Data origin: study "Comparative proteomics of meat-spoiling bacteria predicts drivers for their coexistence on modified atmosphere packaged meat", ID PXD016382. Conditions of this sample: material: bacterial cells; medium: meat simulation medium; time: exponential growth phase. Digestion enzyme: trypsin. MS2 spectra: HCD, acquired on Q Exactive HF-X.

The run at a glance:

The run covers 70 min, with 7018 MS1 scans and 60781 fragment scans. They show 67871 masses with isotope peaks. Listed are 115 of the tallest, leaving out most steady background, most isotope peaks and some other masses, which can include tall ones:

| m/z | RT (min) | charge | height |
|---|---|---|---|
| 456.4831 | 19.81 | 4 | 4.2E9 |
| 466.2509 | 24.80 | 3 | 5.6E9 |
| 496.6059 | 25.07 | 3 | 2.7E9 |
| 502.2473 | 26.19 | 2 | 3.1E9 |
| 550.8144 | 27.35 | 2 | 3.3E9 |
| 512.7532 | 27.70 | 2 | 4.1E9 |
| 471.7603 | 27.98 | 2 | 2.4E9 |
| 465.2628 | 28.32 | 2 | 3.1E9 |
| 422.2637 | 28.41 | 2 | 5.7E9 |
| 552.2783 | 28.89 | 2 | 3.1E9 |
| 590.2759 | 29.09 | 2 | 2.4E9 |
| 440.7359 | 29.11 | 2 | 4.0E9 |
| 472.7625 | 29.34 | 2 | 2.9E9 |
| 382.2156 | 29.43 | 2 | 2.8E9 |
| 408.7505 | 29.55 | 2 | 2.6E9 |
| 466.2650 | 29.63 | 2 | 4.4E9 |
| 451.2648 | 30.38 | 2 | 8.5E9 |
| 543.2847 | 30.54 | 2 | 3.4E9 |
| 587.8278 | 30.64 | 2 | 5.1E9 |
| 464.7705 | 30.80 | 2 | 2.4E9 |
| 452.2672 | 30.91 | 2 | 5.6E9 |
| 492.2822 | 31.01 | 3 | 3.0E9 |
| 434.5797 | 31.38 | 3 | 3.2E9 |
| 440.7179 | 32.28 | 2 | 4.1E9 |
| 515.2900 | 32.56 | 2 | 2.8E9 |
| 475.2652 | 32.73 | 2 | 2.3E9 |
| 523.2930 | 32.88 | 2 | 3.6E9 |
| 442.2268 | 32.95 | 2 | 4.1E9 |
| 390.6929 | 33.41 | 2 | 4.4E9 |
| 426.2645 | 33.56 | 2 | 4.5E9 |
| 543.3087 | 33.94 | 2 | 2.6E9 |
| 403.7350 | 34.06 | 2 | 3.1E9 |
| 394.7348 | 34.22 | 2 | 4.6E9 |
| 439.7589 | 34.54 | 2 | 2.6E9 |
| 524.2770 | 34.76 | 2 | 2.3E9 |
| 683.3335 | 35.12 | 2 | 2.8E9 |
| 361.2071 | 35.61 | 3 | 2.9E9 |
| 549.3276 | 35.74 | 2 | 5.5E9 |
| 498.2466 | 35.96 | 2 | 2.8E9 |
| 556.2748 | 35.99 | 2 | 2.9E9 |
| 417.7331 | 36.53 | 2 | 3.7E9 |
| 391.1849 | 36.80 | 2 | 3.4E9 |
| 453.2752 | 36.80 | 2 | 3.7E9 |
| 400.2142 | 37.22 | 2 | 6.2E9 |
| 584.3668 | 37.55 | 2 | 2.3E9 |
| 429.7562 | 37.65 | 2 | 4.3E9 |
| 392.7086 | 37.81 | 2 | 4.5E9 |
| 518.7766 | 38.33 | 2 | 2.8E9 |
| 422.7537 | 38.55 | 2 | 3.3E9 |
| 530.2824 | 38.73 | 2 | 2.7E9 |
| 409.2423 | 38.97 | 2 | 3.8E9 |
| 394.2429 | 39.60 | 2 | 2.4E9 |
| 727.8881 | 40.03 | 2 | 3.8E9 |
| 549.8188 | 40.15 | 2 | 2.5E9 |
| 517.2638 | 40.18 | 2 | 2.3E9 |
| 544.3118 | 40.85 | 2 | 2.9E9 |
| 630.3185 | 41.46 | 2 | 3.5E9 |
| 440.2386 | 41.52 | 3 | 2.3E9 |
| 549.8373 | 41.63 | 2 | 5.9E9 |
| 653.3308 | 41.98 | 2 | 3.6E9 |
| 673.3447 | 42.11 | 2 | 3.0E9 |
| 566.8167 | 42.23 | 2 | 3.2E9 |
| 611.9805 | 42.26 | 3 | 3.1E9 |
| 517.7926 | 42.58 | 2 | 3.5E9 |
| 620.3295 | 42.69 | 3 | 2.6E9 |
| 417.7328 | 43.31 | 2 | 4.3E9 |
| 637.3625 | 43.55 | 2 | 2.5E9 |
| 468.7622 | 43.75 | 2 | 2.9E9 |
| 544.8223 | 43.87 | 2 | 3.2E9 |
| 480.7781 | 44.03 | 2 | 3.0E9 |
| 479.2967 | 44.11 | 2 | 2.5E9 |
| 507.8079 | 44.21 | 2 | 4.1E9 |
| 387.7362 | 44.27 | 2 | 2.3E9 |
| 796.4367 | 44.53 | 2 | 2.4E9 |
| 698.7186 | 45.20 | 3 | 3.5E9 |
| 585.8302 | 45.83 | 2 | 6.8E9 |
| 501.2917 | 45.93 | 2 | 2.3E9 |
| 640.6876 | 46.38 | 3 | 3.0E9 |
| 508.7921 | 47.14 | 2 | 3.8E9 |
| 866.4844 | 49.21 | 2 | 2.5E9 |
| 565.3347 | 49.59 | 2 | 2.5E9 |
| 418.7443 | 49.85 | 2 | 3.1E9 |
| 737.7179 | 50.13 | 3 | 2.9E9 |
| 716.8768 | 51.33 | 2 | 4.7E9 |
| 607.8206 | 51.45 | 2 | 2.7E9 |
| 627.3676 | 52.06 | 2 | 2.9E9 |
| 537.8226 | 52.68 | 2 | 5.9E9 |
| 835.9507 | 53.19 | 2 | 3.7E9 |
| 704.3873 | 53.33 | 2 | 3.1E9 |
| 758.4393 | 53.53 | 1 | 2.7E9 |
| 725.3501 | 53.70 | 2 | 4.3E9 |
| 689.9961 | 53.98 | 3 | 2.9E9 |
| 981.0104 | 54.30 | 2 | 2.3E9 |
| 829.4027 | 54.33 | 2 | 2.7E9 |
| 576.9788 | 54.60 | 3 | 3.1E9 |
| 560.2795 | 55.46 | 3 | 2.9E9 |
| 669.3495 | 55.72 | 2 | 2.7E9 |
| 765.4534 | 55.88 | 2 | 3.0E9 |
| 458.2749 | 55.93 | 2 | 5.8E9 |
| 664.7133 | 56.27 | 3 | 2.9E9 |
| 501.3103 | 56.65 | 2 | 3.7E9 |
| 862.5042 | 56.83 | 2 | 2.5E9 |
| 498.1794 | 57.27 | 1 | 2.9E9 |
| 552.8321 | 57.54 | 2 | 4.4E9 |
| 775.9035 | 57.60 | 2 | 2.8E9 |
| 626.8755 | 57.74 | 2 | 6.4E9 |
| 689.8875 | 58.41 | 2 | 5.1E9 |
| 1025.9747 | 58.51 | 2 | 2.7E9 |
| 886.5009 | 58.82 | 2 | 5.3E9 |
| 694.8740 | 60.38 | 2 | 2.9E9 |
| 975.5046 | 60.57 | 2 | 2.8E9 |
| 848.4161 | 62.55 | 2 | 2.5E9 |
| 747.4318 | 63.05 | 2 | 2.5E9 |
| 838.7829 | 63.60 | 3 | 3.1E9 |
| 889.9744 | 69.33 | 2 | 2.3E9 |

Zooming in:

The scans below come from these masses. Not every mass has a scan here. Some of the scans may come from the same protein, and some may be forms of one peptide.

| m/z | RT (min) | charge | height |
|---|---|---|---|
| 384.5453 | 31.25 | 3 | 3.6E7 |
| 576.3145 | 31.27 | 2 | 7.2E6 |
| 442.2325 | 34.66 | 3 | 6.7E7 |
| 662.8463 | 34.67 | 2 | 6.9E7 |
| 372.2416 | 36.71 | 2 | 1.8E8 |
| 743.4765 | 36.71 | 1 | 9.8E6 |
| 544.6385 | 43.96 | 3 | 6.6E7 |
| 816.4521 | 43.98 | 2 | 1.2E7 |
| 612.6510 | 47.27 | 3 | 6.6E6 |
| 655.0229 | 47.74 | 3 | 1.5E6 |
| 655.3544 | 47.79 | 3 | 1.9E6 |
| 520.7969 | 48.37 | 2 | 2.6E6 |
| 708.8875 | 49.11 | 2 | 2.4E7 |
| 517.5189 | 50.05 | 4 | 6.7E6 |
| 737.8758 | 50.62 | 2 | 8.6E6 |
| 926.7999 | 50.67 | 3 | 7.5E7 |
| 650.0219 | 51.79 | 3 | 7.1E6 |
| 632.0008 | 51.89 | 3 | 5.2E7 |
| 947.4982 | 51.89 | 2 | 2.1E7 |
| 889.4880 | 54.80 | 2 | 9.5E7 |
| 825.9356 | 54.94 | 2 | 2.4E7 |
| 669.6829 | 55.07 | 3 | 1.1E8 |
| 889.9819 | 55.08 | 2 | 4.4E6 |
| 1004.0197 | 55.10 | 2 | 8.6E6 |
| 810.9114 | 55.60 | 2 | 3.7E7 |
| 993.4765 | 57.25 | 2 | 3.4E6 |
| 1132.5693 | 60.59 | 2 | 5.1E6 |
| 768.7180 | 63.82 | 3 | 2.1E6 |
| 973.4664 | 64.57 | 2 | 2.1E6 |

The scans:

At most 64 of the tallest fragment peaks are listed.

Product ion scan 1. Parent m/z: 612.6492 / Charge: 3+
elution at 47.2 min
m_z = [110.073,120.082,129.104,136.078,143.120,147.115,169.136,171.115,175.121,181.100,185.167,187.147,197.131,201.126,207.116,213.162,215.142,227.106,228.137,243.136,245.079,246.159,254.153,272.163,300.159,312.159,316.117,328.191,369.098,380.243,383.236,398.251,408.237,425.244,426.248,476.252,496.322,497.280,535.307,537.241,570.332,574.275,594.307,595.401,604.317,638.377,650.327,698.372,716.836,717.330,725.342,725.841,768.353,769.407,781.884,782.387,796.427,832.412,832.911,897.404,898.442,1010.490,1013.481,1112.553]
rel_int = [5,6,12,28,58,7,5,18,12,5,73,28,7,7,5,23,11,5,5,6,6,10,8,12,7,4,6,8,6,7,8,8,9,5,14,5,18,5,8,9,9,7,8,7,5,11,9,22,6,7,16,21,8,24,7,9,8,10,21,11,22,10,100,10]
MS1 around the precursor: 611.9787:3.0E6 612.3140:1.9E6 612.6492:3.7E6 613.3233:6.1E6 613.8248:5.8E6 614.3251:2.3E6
Fragment ions:
y1-H2O	129.10
Y immonium	136.08
y1	147.12
y2-NH3	201.13
b3-NH3	254.15
y5	537.24
b6	570.33
y6	650.33
b8	796.43
Best candidate: AKAEGIPEINYLDGM[Oxidation]AK (prob. 90%)
Source protein: Methionine--tRNA ligase (metG, A0AB35FXN5)
Apparently also in the isolation window: LVDEAYNFVR, 2+, precursor 613.32. Ions: y1 175.12, b2 213.16, b3 328.19, y4 535.31, y5 698.37, y6 769.41, y8 1013.48, y9 1112.55

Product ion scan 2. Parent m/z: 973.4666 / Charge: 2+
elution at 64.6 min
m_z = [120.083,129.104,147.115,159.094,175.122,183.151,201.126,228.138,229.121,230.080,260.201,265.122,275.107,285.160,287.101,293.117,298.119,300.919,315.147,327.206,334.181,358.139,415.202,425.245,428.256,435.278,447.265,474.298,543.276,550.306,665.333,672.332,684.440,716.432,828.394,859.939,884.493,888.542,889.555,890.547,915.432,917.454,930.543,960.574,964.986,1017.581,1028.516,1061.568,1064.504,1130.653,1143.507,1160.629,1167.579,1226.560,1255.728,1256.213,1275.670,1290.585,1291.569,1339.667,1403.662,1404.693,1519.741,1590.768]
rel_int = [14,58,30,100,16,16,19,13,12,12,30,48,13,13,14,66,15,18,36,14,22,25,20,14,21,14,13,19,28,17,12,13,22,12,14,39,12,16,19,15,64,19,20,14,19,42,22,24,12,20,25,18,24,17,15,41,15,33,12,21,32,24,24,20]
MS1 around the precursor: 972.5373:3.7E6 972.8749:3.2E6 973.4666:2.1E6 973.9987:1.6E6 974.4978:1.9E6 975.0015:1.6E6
Fragment ions:
F immonium	120.08
W immonium	159.09
y1	175.12
a2	201.13
b2	229.12
b3	415.20
y3	435.28
y4	550.31
y5	665.33
y6	828.39
y7	915.43
y8	1028.52
y10	1290.59
y11-CH4SO	1339.67
y11	1403.66
Best candidate: DLWQLM[Oxidation]DISYDDFIR (prob. 99%)
Source protein: Methionine--tRNA ligase (metG, A0AB35FXN5)

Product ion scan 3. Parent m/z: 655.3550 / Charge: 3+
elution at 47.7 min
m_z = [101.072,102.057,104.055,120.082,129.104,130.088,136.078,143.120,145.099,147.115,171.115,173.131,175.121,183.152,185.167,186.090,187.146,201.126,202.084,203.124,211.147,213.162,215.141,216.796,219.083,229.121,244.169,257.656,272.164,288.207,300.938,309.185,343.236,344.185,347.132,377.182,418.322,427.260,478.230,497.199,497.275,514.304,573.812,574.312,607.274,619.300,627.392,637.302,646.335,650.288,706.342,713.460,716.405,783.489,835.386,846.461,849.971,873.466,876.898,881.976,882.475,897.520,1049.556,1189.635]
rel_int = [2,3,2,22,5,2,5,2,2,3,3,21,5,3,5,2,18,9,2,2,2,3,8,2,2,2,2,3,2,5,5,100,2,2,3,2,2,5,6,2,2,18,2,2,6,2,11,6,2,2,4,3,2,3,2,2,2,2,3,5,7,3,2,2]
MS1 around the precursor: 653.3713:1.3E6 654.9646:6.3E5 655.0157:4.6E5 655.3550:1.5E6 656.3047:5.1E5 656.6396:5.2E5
Fragment ions:
E immonium	102.06
M immonium	104.06
Y immonium	136.08
a2	173.13
y1	175.12
b2	201.13
a3	244.17
y4^2	257.66
b3	272.16
y2	288.21
y4-NH3	497.28
y4	514.30
b11^2	619.30
y5	627.39
b6	646.34
y7	783.49
y14^2	846.46
y15-CH4SO^2	849.97
y15-NH3^2	873.47
y15^2	881.98
y15^2 M+1	882.48
y8	897.52
y10	1189.64
Best candidate: TVAM[Oxidation]INKYENGVIPELR isolated at M+1 (prob. 99%)
Source protein: Methionine--tRNA ligase (metG, A0AB35FXN5)

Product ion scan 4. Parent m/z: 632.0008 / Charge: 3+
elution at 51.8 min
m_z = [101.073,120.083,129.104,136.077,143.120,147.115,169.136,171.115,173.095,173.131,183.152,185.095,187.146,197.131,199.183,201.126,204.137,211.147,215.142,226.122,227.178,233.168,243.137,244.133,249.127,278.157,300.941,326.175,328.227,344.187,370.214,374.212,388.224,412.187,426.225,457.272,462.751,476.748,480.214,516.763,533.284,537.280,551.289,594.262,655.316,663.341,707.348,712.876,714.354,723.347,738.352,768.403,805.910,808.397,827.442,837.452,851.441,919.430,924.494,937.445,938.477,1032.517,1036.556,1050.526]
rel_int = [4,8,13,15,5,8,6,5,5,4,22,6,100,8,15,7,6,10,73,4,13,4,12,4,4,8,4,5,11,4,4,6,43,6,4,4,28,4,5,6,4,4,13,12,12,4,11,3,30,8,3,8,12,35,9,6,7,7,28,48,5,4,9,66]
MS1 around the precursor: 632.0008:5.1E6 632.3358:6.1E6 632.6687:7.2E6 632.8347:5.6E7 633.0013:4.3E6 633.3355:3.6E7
Fragment ions:
F immonium	120.08
y1-H2O	129.10
Y immonium	136.08
y1	147.12
b3^2	173.10
y2	204.14
b2-H2O	226.12
b2	244.13
y4-H2O	370.21
PIY internal	374.21
y4	388.22
b7-H2O^2	426.23
y8^2	462.75
b8-H2O^2	476.75
y5-H2O	533.28
PIYY internal	537.28
y5	551.29
b5	655.32
y6	714.35
b6	768.40
y7	827.44
b7-H2O	851.44
y8	924.49
b9-NH3	1050.53
Best candidate: DKTFYITTPIYYPSGK (prob. 99%)
Source protein: Methionine--tRNA ligase (metG, A0AB35FXN5)

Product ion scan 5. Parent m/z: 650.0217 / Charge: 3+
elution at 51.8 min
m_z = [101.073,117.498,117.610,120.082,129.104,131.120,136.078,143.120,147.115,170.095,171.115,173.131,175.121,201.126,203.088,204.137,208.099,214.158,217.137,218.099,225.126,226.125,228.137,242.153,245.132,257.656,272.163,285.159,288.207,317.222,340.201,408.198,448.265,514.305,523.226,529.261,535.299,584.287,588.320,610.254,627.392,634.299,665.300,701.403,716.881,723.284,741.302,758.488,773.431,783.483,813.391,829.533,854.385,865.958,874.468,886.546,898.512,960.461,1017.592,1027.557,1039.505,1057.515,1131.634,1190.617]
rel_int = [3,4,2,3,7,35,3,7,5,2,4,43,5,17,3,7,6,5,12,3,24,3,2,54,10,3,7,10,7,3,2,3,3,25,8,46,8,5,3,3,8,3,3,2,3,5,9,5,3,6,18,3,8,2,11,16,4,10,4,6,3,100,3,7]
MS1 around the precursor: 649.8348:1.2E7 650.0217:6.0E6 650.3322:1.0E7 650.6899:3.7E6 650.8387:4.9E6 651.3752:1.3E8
Fragment ions:
Y immonium	136.08
a2	173.13
y1	175.12
b2	201.13
y4^2	257.66
b3	272.16
y2	288.21
y4	514.31
y5	627.39
y12^2	716.88
y13^2	773.43
y7	783.48
y15-NH3^2	865.96
y15^2	874.47
y8	898.51
y9	1027.56
y10	1190.62
Best candidate: TVAMINKYEN[Deamidated]GVIPELR (prob. 99%)
Source protein: Methionine--tRNA ligase (metG, A0AB35FXN5)

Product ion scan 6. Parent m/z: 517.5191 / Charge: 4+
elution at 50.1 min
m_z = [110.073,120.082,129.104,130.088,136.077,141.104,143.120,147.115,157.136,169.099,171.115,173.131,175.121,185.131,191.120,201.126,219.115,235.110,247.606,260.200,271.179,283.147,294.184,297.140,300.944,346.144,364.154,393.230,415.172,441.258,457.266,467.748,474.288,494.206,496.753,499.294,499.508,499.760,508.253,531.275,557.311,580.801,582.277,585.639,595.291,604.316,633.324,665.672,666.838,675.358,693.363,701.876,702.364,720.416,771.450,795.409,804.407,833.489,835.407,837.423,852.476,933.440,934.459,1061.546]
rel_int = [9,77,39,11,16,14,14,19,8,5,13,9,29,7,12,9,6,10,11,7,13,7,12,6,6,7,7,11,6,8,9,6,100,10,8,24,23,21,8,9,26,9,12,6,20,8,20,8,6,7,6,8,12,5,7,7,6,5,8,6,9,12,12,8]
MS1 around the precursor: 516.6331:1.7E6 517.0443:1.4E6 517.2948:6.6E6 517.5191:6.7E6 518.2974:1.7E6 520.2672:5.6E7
Fragment ions:
H immonium	110.07
F immonium	120.08
y1-H2O	129.10
y1-NH3	130.09
Y immonium	136.08
a2	141.10
y1	147.12
b2	169.10
y2	294.18
EAY-H2O internal	346.14
EAY internal	364.15
y3	441.26
PSGHD internal	494.21
y17^4	499.51
y17^4 M+1	499.76
y8^2	531.28
y9^2	580.80
y4	604.32
y16^3	633.32
y17^3	665.67
y5	675.36
y11-NH3^2	693.36
y11^2	701.88
y6	804.41
y7	933.44
y8	1061.55
Best candidate: APSGHDVELVKEEAYFFK isolated at M+1 (prob. 99%)
Source protein: Methionine--tRNA ligase (metG, A0AB35FXN5)

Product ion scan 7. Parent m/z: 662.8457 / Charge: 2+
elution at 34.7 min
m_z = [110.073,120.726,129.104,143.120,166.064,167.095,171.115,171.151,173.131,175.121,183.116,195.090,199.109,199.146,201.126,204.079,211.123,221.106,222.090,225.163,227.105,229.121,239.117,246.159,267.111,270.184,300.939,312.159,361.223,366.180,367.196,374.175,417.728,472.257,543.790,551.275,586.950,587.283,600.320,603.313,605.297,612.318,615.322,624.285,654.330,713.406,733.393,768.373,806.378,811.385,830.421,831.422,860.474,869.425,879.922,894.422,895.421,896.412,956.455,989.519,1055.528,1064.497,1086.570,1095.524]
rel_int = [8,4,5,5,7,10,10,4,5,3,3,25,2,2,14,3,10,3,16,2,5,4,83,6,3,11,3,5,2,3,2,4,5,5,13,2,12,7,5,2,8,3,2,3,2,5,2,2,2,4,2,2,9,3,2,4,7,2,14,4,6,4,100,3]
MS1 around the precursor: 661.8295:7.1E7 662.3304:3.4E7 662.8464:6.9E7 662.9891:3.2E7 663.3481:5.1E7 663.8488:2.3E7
Fragment ions:
H immonium	110.07
y1	175.12
PE-CO internal	199.11
a2	211.12
b2-H2O	221.11
PE internal	227.11
b2	239.12
y2	246.16
PEF internal	374.18
y4	472.26
y9^2	543.79
y5	600.32
y10-H2O^2	603.31
y10^2	612.32
PEFIQ internal	615.32
prec-NH3^2	654.33
y6	713.41
y7	860.47
y8	989.52
y9	1086.57
Best candidate: THPEFIQPEAR (prob. 99%)
Source protein: Methionine--tRNA ligase (metG, A0AB35FXN5)
Apparently also in the isolation window: AVVVSTNSGYTAR, 2+, precursor 662.85. Ions: b2 171.12, b3 270.18, y7 768.37, y8 869.43, y9 956.46, y10 1055.53

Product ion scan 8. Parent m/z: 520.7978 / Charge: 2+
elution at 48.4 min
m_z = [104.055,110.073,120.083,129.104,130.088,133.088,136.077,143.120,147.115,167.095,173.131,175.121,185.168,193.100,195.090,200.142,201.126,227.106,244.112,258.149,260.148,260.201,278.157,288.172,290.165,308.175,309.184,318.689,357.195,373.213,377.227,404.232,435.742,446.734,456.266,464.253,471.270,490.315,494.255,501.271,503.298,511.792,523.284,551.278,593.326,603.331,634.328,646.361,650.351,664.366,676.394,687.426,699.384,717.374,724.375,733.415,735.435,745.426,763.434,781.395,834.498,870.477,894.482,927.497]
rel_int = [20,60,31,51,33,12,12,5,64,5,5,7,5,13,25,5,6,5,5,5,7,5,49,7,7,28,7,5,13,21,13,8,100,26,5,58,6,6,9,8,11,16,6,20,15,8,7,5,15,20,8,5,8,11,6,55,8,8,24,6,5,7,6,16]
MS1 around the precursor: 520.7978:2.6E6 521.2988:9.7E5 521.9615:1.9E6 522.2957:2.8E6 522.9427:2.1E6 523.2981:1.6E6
Fragment ions:
M immonium	104.06
H immonium	110.07
y1-H2O	129.10
y1-NH3	130.09
a2	143.12
y1	147.12
GH-CO internal	167.10
GH internal	195.09
GW internal	244.11
y2-H2O	260.15
y2	278.16
b3-H2O	290.17
b3	308.18
GWL internal	357.20
b7-H2O^2	373.21
y3	377.23
y7^2	435.74
GWLV internal	456.27
y8^2	464.25
y4	490.32
HGWL internal	494.26
prec-H2O^2	511.79
a5	523.28
b5	551.28
b6	664.37
y5	676.39
y6	733.42
a7	735.44
b7-H2O	745.43
b7	763.43
y7	870.48
b8	894.48
y8	927.50
Best candidate: IGHGWLVMK (prob. 99%)
Source protein: Methionine--tRNA ligase (metG, A0AB35FXN5)

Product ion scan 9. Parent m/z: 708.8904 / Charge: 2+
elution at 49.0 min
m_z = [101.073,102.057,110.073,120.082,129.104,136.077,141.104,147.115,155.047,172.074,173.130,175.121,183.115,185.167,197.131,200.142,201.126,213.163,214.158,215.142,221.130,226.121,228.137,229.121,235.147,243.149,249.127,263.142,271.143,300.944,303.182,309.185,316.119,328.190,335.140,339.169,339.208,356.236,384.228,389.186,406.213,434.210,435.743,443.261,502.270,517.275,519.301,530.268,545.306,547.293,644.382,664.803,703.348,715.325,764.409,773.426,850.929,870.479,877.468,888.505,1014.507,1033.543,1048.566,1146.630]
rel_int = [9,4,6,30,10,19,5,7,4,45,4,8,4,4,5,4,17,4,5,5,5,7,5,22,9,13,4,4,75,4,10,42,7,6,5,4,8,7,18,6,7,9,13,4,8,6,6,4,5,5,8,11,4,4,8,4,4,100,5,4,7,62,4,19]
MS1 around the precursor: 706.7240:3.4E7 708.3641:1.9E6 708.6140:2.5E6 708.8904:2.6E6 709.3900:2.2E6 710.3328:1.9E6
Fragment ions:
Q immonium	101.07
E immonium	102.06
Y immonium	136.08
b2-NH3	155.05
b2	172.07
y1	175.12
VI-CO internal	185.17
EV-CO internal	201.13
VI internal	213.16
EV internal	229.12
a3	243.15
b3	271.14
y2	303.18
a4	356.24
b4	384.23
y7^2	435.74
y8^2	517.28
a5	519.30
b5-NH3	530.27
y4	545.31
b5	547.29
y5	644.38
y6	773.43
y7	870.48
y8	1033.54
y9	1146.63
Best candidate: GNVIYPEVLEQR (prob. 99%)
Source protein: Methionine--tRNA ligase (metG, A0AB35FXN5)

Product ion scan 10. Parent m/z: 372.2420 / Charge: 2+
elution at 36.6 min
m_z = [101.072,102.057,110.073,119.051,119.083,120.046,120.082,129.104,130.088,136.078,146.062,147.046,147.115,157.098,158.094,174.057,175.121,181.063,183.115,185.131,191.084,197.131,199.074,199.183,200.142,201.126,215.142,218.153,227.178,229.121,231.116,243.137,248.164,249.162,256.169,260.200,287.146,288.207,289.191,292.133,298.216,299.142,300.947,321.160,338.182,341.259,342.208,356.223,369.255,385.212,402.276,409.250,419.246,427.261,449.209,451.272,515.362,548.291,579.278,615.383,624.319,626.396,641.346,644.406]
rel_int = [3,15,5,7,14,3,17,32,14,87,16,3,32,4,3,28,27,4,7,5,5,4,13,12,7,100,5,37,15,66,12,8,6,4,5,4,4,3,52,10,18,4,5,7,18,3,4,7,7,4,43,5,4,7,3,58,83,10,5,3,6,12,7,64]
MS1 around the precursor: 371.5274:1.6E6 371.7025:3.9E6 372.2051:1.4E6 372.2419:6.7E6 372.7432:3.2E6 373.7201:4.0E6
Fragment ions:
E immonium	102.06
y1-H2O	129.10
y1-NH3	130.09
y1	147.12
LA internal	185.13
IL-CO internal	199.18
y2-H2O	200.14
a2	201.13
EI-CO internal	215.14
y2	218.15
IL internal	227.18
b2	229.12
EI internal	243.14
LAA internal	256.17
y3	289.19
ILA internal	298.22
b3	342.21
EIL internal	356.22
ILAA internal	369.26
y4	402.28
EILA internal	427.26
y5	515.36
y6-H2O	626.40
y6	644.41
Best candidate: VEILAAK (prob. 95%)
Source protein: a variant or close relative of Methionine--tRNA ligase (metG, A0AB35FXN5)

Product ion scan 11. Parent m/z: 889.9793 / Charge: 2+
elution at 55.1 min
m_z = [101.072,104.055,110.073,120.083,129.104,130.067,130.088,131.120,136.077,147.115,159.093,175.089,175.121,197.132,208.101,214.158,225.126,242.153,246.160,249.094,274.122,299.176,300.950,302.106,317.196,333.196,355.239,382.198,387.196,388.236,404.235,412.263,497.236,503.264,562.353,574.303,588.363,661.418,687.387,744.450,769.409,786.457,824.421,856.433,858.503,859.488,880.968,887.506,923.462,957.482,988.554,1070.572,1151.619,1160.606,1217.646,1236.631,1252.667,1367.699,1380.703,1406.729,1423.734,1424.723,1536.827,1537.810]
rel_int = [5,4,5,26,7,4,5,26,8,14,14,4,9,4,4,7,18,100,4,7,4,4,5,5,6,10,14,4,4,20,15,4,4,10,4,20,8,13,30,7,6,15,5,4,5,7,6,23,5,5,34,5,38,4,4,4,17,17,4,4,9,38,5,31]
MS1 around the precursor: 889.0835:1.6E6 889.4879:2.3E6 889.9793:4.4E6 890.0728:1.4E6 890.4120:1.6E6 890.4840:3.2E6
Fragment ions:
Q immonium	101.07
Y immonium	136.08
y1	175.12
a2	214.16
b2-NH3	225.13
b2	242.15
y2	246.16
QLG internal	299.18
y3	317.20
b3	355.24
LGN[Deamidated]T internal	387.20
y4	388.24
b4	412.26
y5	503.26
y6	574.30
y7	687.39
y15^2	769.41
y8	786.46
prec-H2O^2	880.97
y9	887.51
y10	988.55
y11	1151.62
y12	1252.67
y13	1367.70
y14	1424.72
y15	1537.81
Best candidate: LQLGN[Deamidated]TYTTVLADAAAR (prob. 99%)
Source protein: Methionine--tRNA ligase (metG, A0AB35FXN5)

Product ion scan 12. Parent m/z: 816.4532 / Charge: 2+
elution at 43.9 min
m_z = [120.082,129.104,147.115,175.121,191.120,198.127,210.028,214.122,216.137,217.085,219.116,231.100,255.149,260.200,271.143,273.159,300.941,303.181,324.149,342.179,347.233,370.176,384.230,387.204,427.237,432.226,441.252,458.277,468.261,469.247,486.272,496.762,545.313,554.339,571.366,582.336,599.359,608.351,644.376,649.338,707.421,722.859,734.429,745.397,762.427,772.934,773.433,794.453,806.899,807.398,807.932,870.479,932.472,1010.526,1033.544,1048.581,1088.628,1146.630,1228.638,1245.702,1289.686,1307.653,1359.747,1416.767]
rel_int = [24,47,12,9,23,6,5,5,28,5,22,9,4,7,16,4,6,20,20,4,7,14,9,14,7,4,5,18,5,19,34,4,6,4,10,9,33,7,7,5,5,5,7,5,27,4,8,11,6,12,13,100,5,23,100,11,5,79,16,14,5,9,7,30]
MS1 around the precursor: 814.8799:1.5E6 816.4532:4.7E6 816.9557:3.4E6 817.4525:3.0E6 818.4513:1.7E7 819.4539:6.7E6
Against scan 9, this peptide measures about 215.13 Da heavier. Shared peaks include scan 9's y1, y2, y4, y5, y6, y7, y8 and y9. Moved by the same mass: scan 9's b2 to 387.20 (b4 here), b3 to 486.27 (b5 here), b4 to 599.36 (b6 here), b5 to 762.43 (b7 here).
Fragment ions:
y1	175.12
b2-H2O	198.13
NV internal	214.12
b2	216.14
b3-H2O	255.15
GNV internal	271.14
b3	273.16
y2	303.18
b4-NH3	370.18
GNVI internal	384.23
b4	387.20
y3	432.23
a5	458.28
b5-H2O	468.26
b5-NH3	469.25
b5	486.27
y4	545.31
a6	571.37
b6-NH3	582.34
b6	599.36
y5	644.38
a7	734.43
b7-NH3	745.40
b7	762.43
y13^2	772.93
y6	773.43
prec-NH3^2	807.93
y7	870.48
y8	1033.54
y9	1146.63
y10	1245.70
y11	1359.75
y12	1416.77
Best candidate: SKGNVIYPEVLEQR (prob. 99%)
Source protein: Methionine--tRNA ligase (metG, A0AB35FXN5)

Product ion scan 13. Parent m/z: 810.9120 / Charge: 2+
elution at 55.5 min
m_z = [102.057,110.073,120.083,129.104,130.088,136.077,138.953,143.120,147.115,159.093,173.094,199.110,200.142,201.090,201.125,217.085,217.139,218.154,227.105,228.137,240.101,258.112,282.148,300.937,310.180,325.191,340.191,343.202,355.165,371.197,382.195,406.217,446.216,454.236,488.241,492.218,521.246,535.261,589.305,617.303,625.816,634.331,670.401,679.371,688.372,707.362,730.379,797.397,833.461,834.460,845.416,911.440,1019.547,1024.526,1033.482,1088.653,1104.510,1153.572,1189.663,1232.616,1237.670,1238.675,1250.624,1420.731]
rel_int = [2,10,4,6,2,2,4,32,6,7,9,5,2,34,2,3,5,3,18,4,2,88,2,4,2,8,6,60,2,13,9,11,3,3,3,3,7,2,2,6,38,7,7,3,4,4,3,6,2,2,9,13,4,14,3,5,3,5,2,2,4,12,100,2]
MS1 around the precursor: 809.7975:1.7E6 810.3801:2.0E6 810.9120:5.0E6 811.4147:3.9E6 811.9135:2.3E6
Fragment ions:
E immonium	102.06
y1-H2O	129.10
y1-NH3	130.09
Y immonium	136.08
y1	147.12
a2	173.09
PE-CO internal	199.11
y2-H2O	200.14
b2	201.09
y2-NH3	201.13
y2	218.15
PE internal	227.11
IN internal	228.14
b3-H2O	240.10
b3	258.11
IPE internal	340.19
a4	343.20
b4	371.20
y4	406.22
PEIN internal	454.24
y5	521.25
y6-NH3	617.30
y11^2	625.82
y6	634.33
y7	797.40
y8	911.44
y9	1024.53
y10	1153.57
y11-H2O	1232.62
y11	1250.62
y13	1420.73
Best candidate: AEGIPEINYLDGMAK (prob. 99%)
Source protein: Methionine--tRNA ligase (metG, A0AB35FXN5)

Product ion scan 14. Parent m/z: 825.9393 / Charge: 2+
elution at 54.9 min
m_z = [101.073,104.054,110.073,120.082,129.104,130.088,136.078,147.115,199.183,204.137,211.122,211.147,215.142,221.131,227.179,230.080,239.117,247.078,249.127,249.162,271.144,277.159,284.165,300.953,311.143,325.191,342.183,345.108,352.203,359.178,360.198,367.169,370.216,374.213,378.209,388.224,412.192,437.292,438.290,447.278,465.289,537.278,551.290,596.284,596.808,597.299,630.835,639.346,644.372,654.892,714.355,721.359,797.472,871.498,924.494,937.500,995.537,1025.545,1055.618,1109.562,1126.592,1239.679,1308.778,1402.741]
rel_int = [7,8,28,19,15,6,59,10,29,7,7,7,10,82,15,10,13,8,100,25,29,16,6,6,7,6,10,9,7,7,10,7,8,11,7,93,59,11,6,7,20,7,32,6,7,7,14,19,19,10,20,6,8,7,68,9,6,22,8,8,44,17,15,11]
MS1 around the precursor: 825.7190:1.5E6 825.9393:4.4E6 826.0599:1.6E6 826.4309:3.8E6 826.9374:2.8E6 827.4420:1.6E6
Against scan 4, this peptide measures about 243.12 Da lighter. The peaks in common include that scan's y1, y2, y4, y5, y6 and y8. Moved by the same mass: scan 4's b5 to 412.19 (b3 here).
Fragment ions:
F immonium	120.08
y1-H2O	129.10
y1-NH3	130.09
Y immonium	136.08
y1	147.12
y2	204.14
PI internal	211.15
IT internal	215.14
a2	221.13
b2	249.13
YI-CO internal	249.16
YI internal	277.16
FY internal	311.14
YIT-H2O internal	360.20
y4-H2O	370.22
PIY internal	374.21
YIT internal	378.21
y4	388.22
b3	412.19
PIYY internal	537.28
y5	551.29
y6	714.36
y8	924.49
y9	1025.55
y10-NH3	1109.56
y10	1126.59
y11	1239.68
y12	1402.74
Best candidate: TFYITTPIYYPSGK (prob. 99%)
Source protein: Methionine--tRNA ligase (metG, A0AB35FXN5)
Apparently also in the isolation window: GVNAPGVAINLPGITEK, 2+, precursor 825.48. Ions: b3 271.14, b4 342.18, y6 644.37, y8 871.50, y10 1055.62, y13 1308.78

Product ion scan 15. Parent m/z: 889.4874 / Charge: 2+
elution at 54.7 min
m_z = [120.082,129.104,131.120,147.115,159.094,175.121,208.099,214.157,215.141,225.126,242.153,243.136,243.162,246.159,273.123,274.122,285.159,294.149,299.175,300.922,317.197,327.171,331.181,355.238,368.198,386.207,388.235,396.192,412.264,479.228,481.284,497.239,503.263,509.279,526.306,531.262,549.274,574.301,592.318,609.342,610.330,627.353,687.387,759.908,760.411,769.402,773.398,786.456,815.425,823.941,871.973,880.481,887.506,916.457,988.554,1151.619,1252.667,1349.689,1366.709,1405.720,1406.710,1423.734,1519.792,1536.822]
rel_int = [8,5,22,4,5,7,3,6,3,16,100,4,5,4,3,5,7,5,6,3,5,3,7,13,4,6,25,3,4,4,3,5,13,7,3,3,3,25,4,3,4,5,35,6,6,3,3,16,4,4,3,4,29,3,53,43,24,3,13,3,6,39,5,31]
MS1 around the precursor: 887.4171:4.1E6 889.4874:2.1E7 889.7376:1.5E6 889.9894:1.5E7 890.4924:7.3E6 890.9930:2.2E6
Compared with scan 11, the neutral mass is about 0.98 Da lighter. Shared peaks include scan 11's y5, y6, y7, y8, y9, y10, y11 and y12. Moved by the same mass: scan 11's y13 to 1366.71, y14 to 1423.73, y15 to 1536.82.
Fragment ions:
y1	175.12
a2	214.16
b2-NH3	225.13
b2	242.15
y2	246.16
GNT internal	273.12
LGN internal	285.16
QLG internal	299.18
y3	317.20
b3	355.24
LGNT internal	386.21
y4	388.24
b4	412.26
y5	503.26
b5-NH3	509.28
b5	526.31
y6	574.30
b6-H2O	609.34
b6-NH3	610.33
b6	627.35
y7	687.39
y15-H2O^2	759.91
y15-H2O^2 M+1	760.41
b7-NH3	773.40
y8	786.46
y16-H2O^2	823.94
prec-H2O^2	880.48
y9	887.51
y10	988.55
y11	1151.62
y12	1252.67
y13-NH3	1349.69
y13	1366.71
y14-H2O	1405.72
y14-NH3	1406.71
y14	1423.73
y15-NH3	1519.79
y15	1536.82
Best candidate: LQLGNTYTTVLADAAAR (prob. 99%)
Source protein: Methionine--tRNA ligase (metG, A0AB35FXN5)

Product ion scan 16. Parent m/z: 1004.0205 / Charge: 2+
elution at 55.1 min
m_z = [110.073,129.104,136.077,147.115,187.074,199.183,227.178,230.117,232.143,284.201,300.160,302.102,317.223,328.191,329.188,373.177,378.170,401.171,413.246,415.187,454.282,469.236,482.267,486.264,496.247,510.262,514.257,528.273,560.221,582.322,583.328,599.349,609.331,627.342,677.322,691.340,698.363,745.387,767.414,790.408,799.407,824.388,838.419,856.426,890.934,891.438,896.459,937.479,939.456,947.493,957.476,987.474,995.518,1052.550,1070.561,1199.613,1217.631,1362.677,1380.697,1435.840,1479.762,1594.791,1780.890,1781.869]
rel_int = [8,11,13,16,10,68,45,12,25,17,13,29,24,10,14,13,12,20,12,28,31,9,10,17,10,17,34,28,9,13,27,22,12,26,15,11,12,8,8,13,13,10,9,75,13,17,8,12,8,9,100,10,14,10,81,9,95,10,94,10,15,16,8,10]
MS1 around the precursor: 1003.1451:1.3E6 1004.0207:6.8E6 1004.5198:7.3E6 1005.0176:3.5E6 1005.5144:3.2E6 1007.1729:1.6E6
Fragment ions:
H immonium	110.07
y1-H2O	129.10
Y immonium	136.08
y1	147.12
GE internal	187.07
a2	199.18
b2	227.18
b3	284.20
LGE internal	300.16
GED internal	302.10
y3	317.22
DVY internal	378.17
GEDV internal	401.17
b4	413.25
LGED internal	415.19
y4	454.28
b5-H2O	510.26
b5	528.27
y5	583.33
a6	599.35
b6-H2O	609.33
b6	627.34
b7	790.41
y7	799.41
y8-H2O	838.42
y8	856.43
y16^2	890.93
y16^2 M+1	891.44
b8	937.48
y9-H2O	939.46
y9	957.48
y10-H2O	1052.55
y10	1070.56
y11-H2O	1199.61
y11	1217.63
y12-H2O	1362.68
y12	1380.70
y13	1479.76
y14	1594.79
Best candidate: LLGEDVYFLTGTDEHGLK (prob. 99%)
Source protein: Methionine--tRNA ligase (metG, A0AB35FXN5)

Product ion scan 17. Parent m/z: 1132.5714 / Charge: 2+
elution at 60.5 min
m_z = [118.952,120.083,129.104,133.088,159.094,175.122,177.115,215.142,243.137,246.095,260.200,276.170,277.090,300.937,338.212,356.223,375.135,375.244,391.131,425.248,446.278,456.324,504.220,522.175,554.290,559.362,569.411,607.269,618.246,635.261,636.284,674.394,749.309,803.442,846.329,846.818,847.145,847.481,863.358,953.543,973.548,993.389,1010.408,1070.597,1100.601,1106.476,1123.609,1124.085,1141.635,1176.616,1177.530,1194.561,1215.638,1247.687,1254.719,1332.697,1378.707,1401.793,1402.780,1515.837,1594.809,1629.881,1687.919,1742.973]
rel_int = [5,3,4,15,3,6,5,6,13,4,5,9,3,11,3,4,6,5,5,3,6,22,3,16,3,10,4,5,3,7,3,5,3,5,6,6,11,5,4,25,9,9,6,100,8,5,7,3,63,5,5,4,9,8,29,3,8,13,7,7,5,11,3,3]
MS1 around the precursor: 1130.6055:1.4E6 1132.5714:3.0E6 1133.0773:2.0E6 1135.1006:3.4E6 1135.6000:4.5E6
Fragment ions:
F immonium	120.08
y1	175.12
LE-CO internal	215.14
LE internal	243.14
b2	246.10
y2	276.17
EM[Oxidation] internal	277.09
b3	375.14
y3	375.24
NEM[Oxidation] internal	391.13
y4	446.28
NEM[Oxidation]I internal	504.22
b4	522.18
y5	559.36
a5	607.27
b5	635.26
y6	674.39
b6	749.31
y7	803.44
b7-NH3	846.33
b7	863.36
y9	973.55
b8-NH3	993.39
y10	1070.60
b9-NH3	1106.48
y11	1141.64
y12	1254.72
y13	1401.79
y14	1515.84
y15	1629.88
y16	1742.97
Best candidate: MNEM[Oxidation]INNFIAPGLEDLAVTR (prob. 95%)
Source protein: Methionine--tRNA ligase (metG, A0AB35FXN5)

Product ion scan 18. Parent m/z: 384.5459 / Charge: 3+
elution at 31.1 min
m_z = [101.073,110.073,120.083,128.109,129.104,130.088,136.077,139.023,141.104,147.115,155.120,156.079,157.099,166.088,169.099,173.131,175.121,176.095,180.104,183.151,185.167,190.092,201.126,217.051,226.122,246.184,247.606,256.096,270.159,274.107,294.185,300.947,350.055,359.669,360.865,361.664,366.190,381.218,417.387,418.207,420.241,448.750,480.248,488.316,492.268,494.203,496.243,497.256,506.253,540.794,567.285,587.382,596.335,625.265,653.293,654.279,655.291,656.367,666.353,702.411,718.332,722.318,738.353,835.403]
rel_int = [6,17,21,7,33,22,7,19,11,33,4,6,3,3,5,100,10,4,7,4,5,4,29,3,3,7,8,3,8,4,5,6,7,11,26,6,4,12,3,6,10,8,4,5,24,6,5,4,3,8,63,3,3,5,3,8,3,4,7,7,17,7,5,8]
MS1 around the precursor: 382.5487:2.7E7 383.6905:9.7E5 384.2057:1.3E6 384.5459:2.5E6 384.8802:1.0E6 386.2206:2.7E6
Fragment ions:
H immonium	110.07
y1-H2O	129.10
y1-NH3	130.09
a2	141.10
y1	147.12
b2	169.10
y2	246.18
y10^3	360.87
y7^2	420.24
y8^2	448.75
y4	488.32
y9^2	492.27
PSGHD internal	494.20
y10^2	540.79
y5	587.38
y6	702.41
Best candidate: APSGHDVELVK (prob. 99%)
Source protein: Methionine--tRNA ligase (metG, A0AB35FXN5)

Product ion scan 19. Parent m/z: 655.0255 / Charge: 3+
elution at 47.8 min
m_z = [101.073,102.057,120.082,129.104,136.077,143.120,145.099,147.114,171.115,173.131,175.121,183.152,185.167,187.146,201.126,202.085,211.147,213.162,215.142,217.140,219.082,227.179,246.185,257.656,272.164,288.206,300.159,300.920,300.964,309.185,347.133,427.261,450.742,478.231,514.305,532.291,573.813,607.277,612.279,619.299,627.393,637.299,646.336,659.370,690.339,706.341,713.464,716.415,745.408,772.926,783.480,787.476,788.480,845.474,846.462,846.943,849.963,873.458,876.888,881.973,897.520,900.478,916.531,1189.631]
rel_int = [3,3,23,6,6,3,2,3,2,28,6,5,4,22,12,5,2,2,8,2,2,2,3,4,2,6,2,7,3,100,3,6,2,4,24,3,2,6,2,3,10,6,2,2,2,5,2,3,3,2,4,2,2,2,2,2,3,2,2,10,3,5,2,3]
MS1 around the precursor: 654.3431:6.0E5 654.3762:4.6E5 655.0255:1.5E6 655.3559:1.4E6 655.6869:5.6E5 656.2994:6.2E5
Compared with scan 5, the neutral mass is about 15.01 Da heavier. The peaks in common include scan 5's b2, b3, y1, y2, y4, y4^2, y5 and y7. Shifted by that mass, divided by the ion's charge: scan 5's y15^2 to 881.97.
Fragment ions:
E immonium	102.06
Y immonium	136.08
a2	173.13
y1	175.12
b2	201.13
y4^2	257.66
b3	272.16
y2	288.21
y4	514.31
b5	532.29
b11^2	619.30
y5	627.39
b6	646.34
y11^2	659.37
y13^2	772.93
y7	783.48
y15-NH3^2	873.46
y15^2	881.97
y8	897.52
y10	1189.63
Best candidate: TVAM[Oxidation]INKYENGVIPELR (prob. 99%)
Source protein: Methionine--tRNA ligase (metG, A0AB35FXN5)

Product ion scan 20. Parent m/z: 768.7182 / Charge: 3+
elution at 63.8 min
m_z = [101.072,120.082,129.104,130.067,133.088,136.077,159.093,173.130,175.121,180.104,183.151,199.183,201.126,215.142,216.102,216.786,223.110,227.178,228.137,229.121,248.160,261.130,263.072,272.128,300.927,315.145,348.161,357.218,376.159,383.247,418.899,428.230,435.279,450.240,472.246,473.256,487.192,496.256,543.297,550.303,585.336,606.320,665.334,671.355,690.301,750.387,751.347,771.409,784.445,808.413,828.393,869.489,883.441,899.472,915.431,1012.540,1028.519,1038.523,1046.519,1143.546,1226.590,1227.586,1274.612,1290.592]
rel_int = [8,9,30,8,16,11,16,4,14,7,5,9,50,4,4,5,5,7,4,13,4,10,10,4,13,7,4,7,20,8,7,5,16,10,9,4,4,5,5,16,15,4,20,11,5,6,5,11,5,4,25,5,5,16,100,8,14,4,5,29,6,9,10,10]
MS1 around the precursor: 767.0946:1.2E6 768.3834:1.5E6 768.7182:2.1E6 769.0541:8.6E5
Fragment ions:
Q immonium	101.07
F immonium	120.08
Y immonium	136.08
W immonium	159.09
y1	175.12
a2	201.13
b2	229.12
LM[Oxidation] internal	261.13
M[Oxidation]D internal	263.07
b3	357.22
LM[Oxidation]D internal	376.16
y3	435.28
b7^2	450.24
b4	472.25
KDLW internal	543.30
y4	550.30
b5	585.34
y5	665.33
b6	771.41
y6	828.39
b7	899.47
y7	915.43
y8	1028.52
y9	1143.55
y10-CH4SO	1226.59
y10-CH4SO M+1	1227.59
b10	1274.61
y10	1290.59
Best candidate: DIKDLWQLM[Oxidation]DISYDDFIR isolated at M+2 (prob. 99%)
Source protein: Methionine--tRNA ligase (metG, A0AB35FXN5)

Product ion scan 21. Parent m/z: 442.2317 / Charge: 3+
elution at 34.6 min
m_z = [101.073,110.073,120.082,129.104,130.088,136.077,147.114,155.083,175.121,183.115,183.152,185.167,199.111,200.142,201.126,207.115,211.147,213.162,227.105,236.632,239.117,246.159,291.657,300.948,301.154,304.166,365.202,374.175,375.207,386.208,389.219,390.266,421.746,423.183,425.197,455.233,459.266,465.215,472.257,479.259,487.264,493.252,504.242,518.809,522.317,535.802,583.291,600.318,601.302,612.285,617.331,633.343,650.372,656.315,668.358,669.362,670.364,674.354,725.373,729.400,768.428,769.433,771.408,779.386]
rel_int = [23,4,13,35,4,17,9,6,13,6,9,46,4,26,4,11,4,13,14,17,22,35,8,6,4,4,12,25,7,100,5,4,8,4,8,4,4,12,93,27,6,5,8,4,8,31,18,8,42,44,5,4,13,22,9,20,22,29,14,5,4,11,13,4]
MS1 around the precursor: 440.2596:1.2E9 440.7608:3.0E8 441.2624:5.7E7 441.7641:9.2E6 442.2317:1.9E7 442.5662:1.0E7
Same neutral mass as scan 7, in a different charge state and at about the same time. Shared peaks include that scan's b2, y1, y2, y4 and y5.
Fragment ions:
Q immonium	101.07
H immonium	110.07
F immonium	120.08
y1	175.12
y4^2	236.63
b2	239.12
y2	246.16
y5-H2O^2	291.66
PEF internal	374.18
y3	375.21
y4-NH3	455.23
b4	465.22
y4	472.26
PEFI internal	487.26
y5-NH3	583.29
y5	600.32
b5	612.29
b6	725.37
Best candidate: THPEFIQPEAR (prob. 99%)
Source protein: Methionine--tRNA ligase (metG, A0AB35FXN5)
Apparently also in the isolation window: LPGIDGNAK, 2+, precursor 442.75. Ions: y1 147.11, b2 211.15, y4 389.22, y6 617.33, y7 674.35, y8 771.41

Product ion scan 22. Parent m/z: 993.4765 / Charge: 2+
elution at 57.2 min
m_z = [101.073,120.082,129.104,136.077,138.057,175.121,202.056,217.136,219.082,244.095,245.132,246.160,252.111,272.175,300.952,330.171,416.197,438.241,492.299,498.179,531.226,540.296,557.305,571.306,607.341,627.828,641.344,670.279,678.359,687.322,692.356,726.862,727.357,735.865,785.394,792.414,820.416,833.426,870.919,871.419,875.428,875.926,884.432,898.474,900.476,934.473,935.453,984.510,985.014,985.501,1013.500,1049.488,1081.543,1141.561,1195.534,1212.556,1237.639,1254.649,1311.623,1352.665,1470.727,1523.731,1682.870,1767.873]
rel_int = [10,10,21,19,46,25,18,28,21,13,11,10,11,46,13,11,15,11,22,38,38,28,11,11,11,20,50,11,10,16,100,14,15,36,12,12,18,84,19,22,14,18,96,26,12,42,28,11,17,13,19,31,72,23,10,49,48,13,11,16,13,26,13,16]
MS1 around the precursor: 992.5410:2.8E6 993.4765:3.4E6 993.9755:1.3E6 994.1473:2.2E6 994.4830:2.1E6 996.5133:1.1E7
Fragment ions:
F immonium	120.08
y1	175.12
b2	219.08
y2	246.16
PFGN internal	416.20
y4	492.30
PFGND internal	531.23
y7	833.43
y16-H2O^2	875.43
y16-NH3^2	875.93
y16^2	884.43
y8	934.47
y9	1081.54
y11	1237.64
y12	1352.67
y14	1523.73
Best candidate: AM[Oxidation]PFGNDGVFTPEDFVAR (prob. 90%)
Source protein: Methionine--tRNA ligase (metG, A0AB35FXN5)

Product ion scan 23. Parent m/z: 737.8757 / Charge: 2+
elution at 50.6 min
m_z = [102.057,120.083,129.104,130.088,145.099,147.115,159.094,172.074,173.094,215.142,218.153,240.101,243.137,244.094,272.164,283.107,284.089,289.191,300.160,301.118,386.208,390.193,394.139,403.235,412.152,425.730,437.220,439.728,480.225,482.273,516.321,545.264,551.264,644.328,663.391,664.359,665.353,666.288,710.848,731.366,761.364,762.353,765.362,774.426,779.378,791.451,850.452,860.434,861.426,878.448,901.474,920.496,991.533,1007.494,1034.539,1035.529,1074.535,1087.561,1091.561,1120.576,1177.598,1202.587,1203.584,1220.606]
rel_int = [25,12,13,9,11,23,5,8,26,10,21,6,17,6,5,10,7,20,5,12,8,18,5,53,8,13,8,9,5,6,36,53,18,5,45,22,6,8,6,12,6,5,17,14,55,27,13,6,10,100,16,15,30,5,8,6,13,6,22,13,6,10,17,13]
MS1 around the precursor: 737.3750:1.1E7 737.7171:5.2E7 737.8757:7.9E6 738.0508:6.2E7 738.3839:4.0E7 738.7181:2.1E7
Fragment ions:
E immonium	102.06
y1-H2O	129.10
y1-NH3	130.09
a2	145.10
y1	147.12
W immonium	159.09
b2	173.09
b3	272.16
y5	545.26
y6	644.33
y7	731.37
y9	901.47
y10	1087.56
y11	1202.59
y11 M+1	1203.58
Best candidate: TAVDWGISVPGDEK isolated at M+1 (prob. 99%)
Source protein: Methionine--tRNA ligase (metG, A0AB35FXN5)

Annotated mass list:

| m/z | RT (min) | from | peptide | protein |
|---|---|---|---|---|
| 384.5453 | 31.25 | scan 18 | APSGHDVELVK | metG |
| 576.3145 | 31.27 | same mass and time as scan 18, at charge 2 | APSGHDVELVK | metG |
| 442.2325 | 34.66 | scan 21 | THPEFIQPEAR | metG |
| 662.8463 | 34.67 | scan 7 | THPEFIQPEAR | metG |
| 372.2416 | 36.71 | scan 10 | VEILAAK | a variant or close relative of metG |
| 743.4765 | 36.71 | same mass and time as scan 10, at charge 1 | VEILAAK | a variant or close relative of metG |
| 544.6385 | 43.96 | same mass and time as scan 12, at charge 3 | SKGNVIYPEVLEQR | metG |
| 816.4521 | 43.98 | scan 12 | SKGNVIYPEVLEQR | metG |
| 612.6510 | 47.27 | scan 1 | AKAEGIPEINYLDGM[Oxidation]AK | metG |
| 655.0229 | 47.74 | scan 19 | TVAM[Oxidation]INKYENGVIPELR | metG |
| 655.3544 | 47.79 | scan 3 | TVAM[Oxidation]INKYENGVIPELR isolated at M+1 | metG |
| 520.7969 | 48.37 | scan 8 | IGHGWLVMK | metG |
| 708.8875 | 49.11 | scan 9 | GNVIYPEVLEQR | metG |
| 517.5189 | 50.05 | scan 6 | APSGHDVELVKEEAYFFK isolated at M+1 | metG |
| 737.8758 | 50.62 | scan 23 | TAVDWGISVPGDEK isolated at M+1 | metG |
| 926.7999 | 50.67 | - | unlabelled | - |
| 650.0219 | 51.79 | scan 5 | TVAMINKYEN[Deamidated]GVIPELR | metG |
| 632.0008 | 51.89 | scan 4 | DKTFYITTPIYYPSGK | metG |
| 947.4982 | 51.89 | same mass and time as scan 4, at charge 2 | DKTFYITTPIYYPSGK | metG |
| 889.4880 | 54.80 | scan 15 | LQLGNTYTTVLADAAAR | metG |
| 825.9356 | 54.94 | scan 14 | TFYITTPIYYPSGK | metG |
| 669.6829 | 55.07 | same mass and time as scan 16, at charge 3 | LLGEDVYFLTGTDEHGLK | metG |
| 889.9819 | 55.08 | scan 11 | LQLGN[Deamidated]TYTTVLADAAAR | metG |
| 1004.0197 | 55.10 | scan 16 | LLGEDVYFLTGTDEHGLK | metG |
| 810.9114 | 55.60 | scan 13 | AEGIPEINYLDGMAK | metG |
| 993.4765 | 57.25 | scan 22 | AM[Oxidation]PFGNDGVFTPEDFVAR | metG |
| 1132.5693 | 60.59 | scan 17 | MNEM[Oxidation]INNFIAPGLEDLAVTR | metG |
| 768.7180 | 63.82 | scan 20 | DIKDLWQLM[Oxidation]DISYDDFIR isolated at M+2 | metG |
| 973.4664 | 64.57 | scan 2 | DLWQLM[Oxidation]DISYDDFIR | metG |

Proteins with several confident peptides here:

- Scans 1, 2, 3, 4, 5, 6, 7, 8, 9, 10, 11, 12, 13, 14, 15, 16, 17, 18, 19, 20, 21, 22 and 23: 19 peptides of Methionine--tRNA ligase (metG, A0AB35FXN5) or of its close relatives.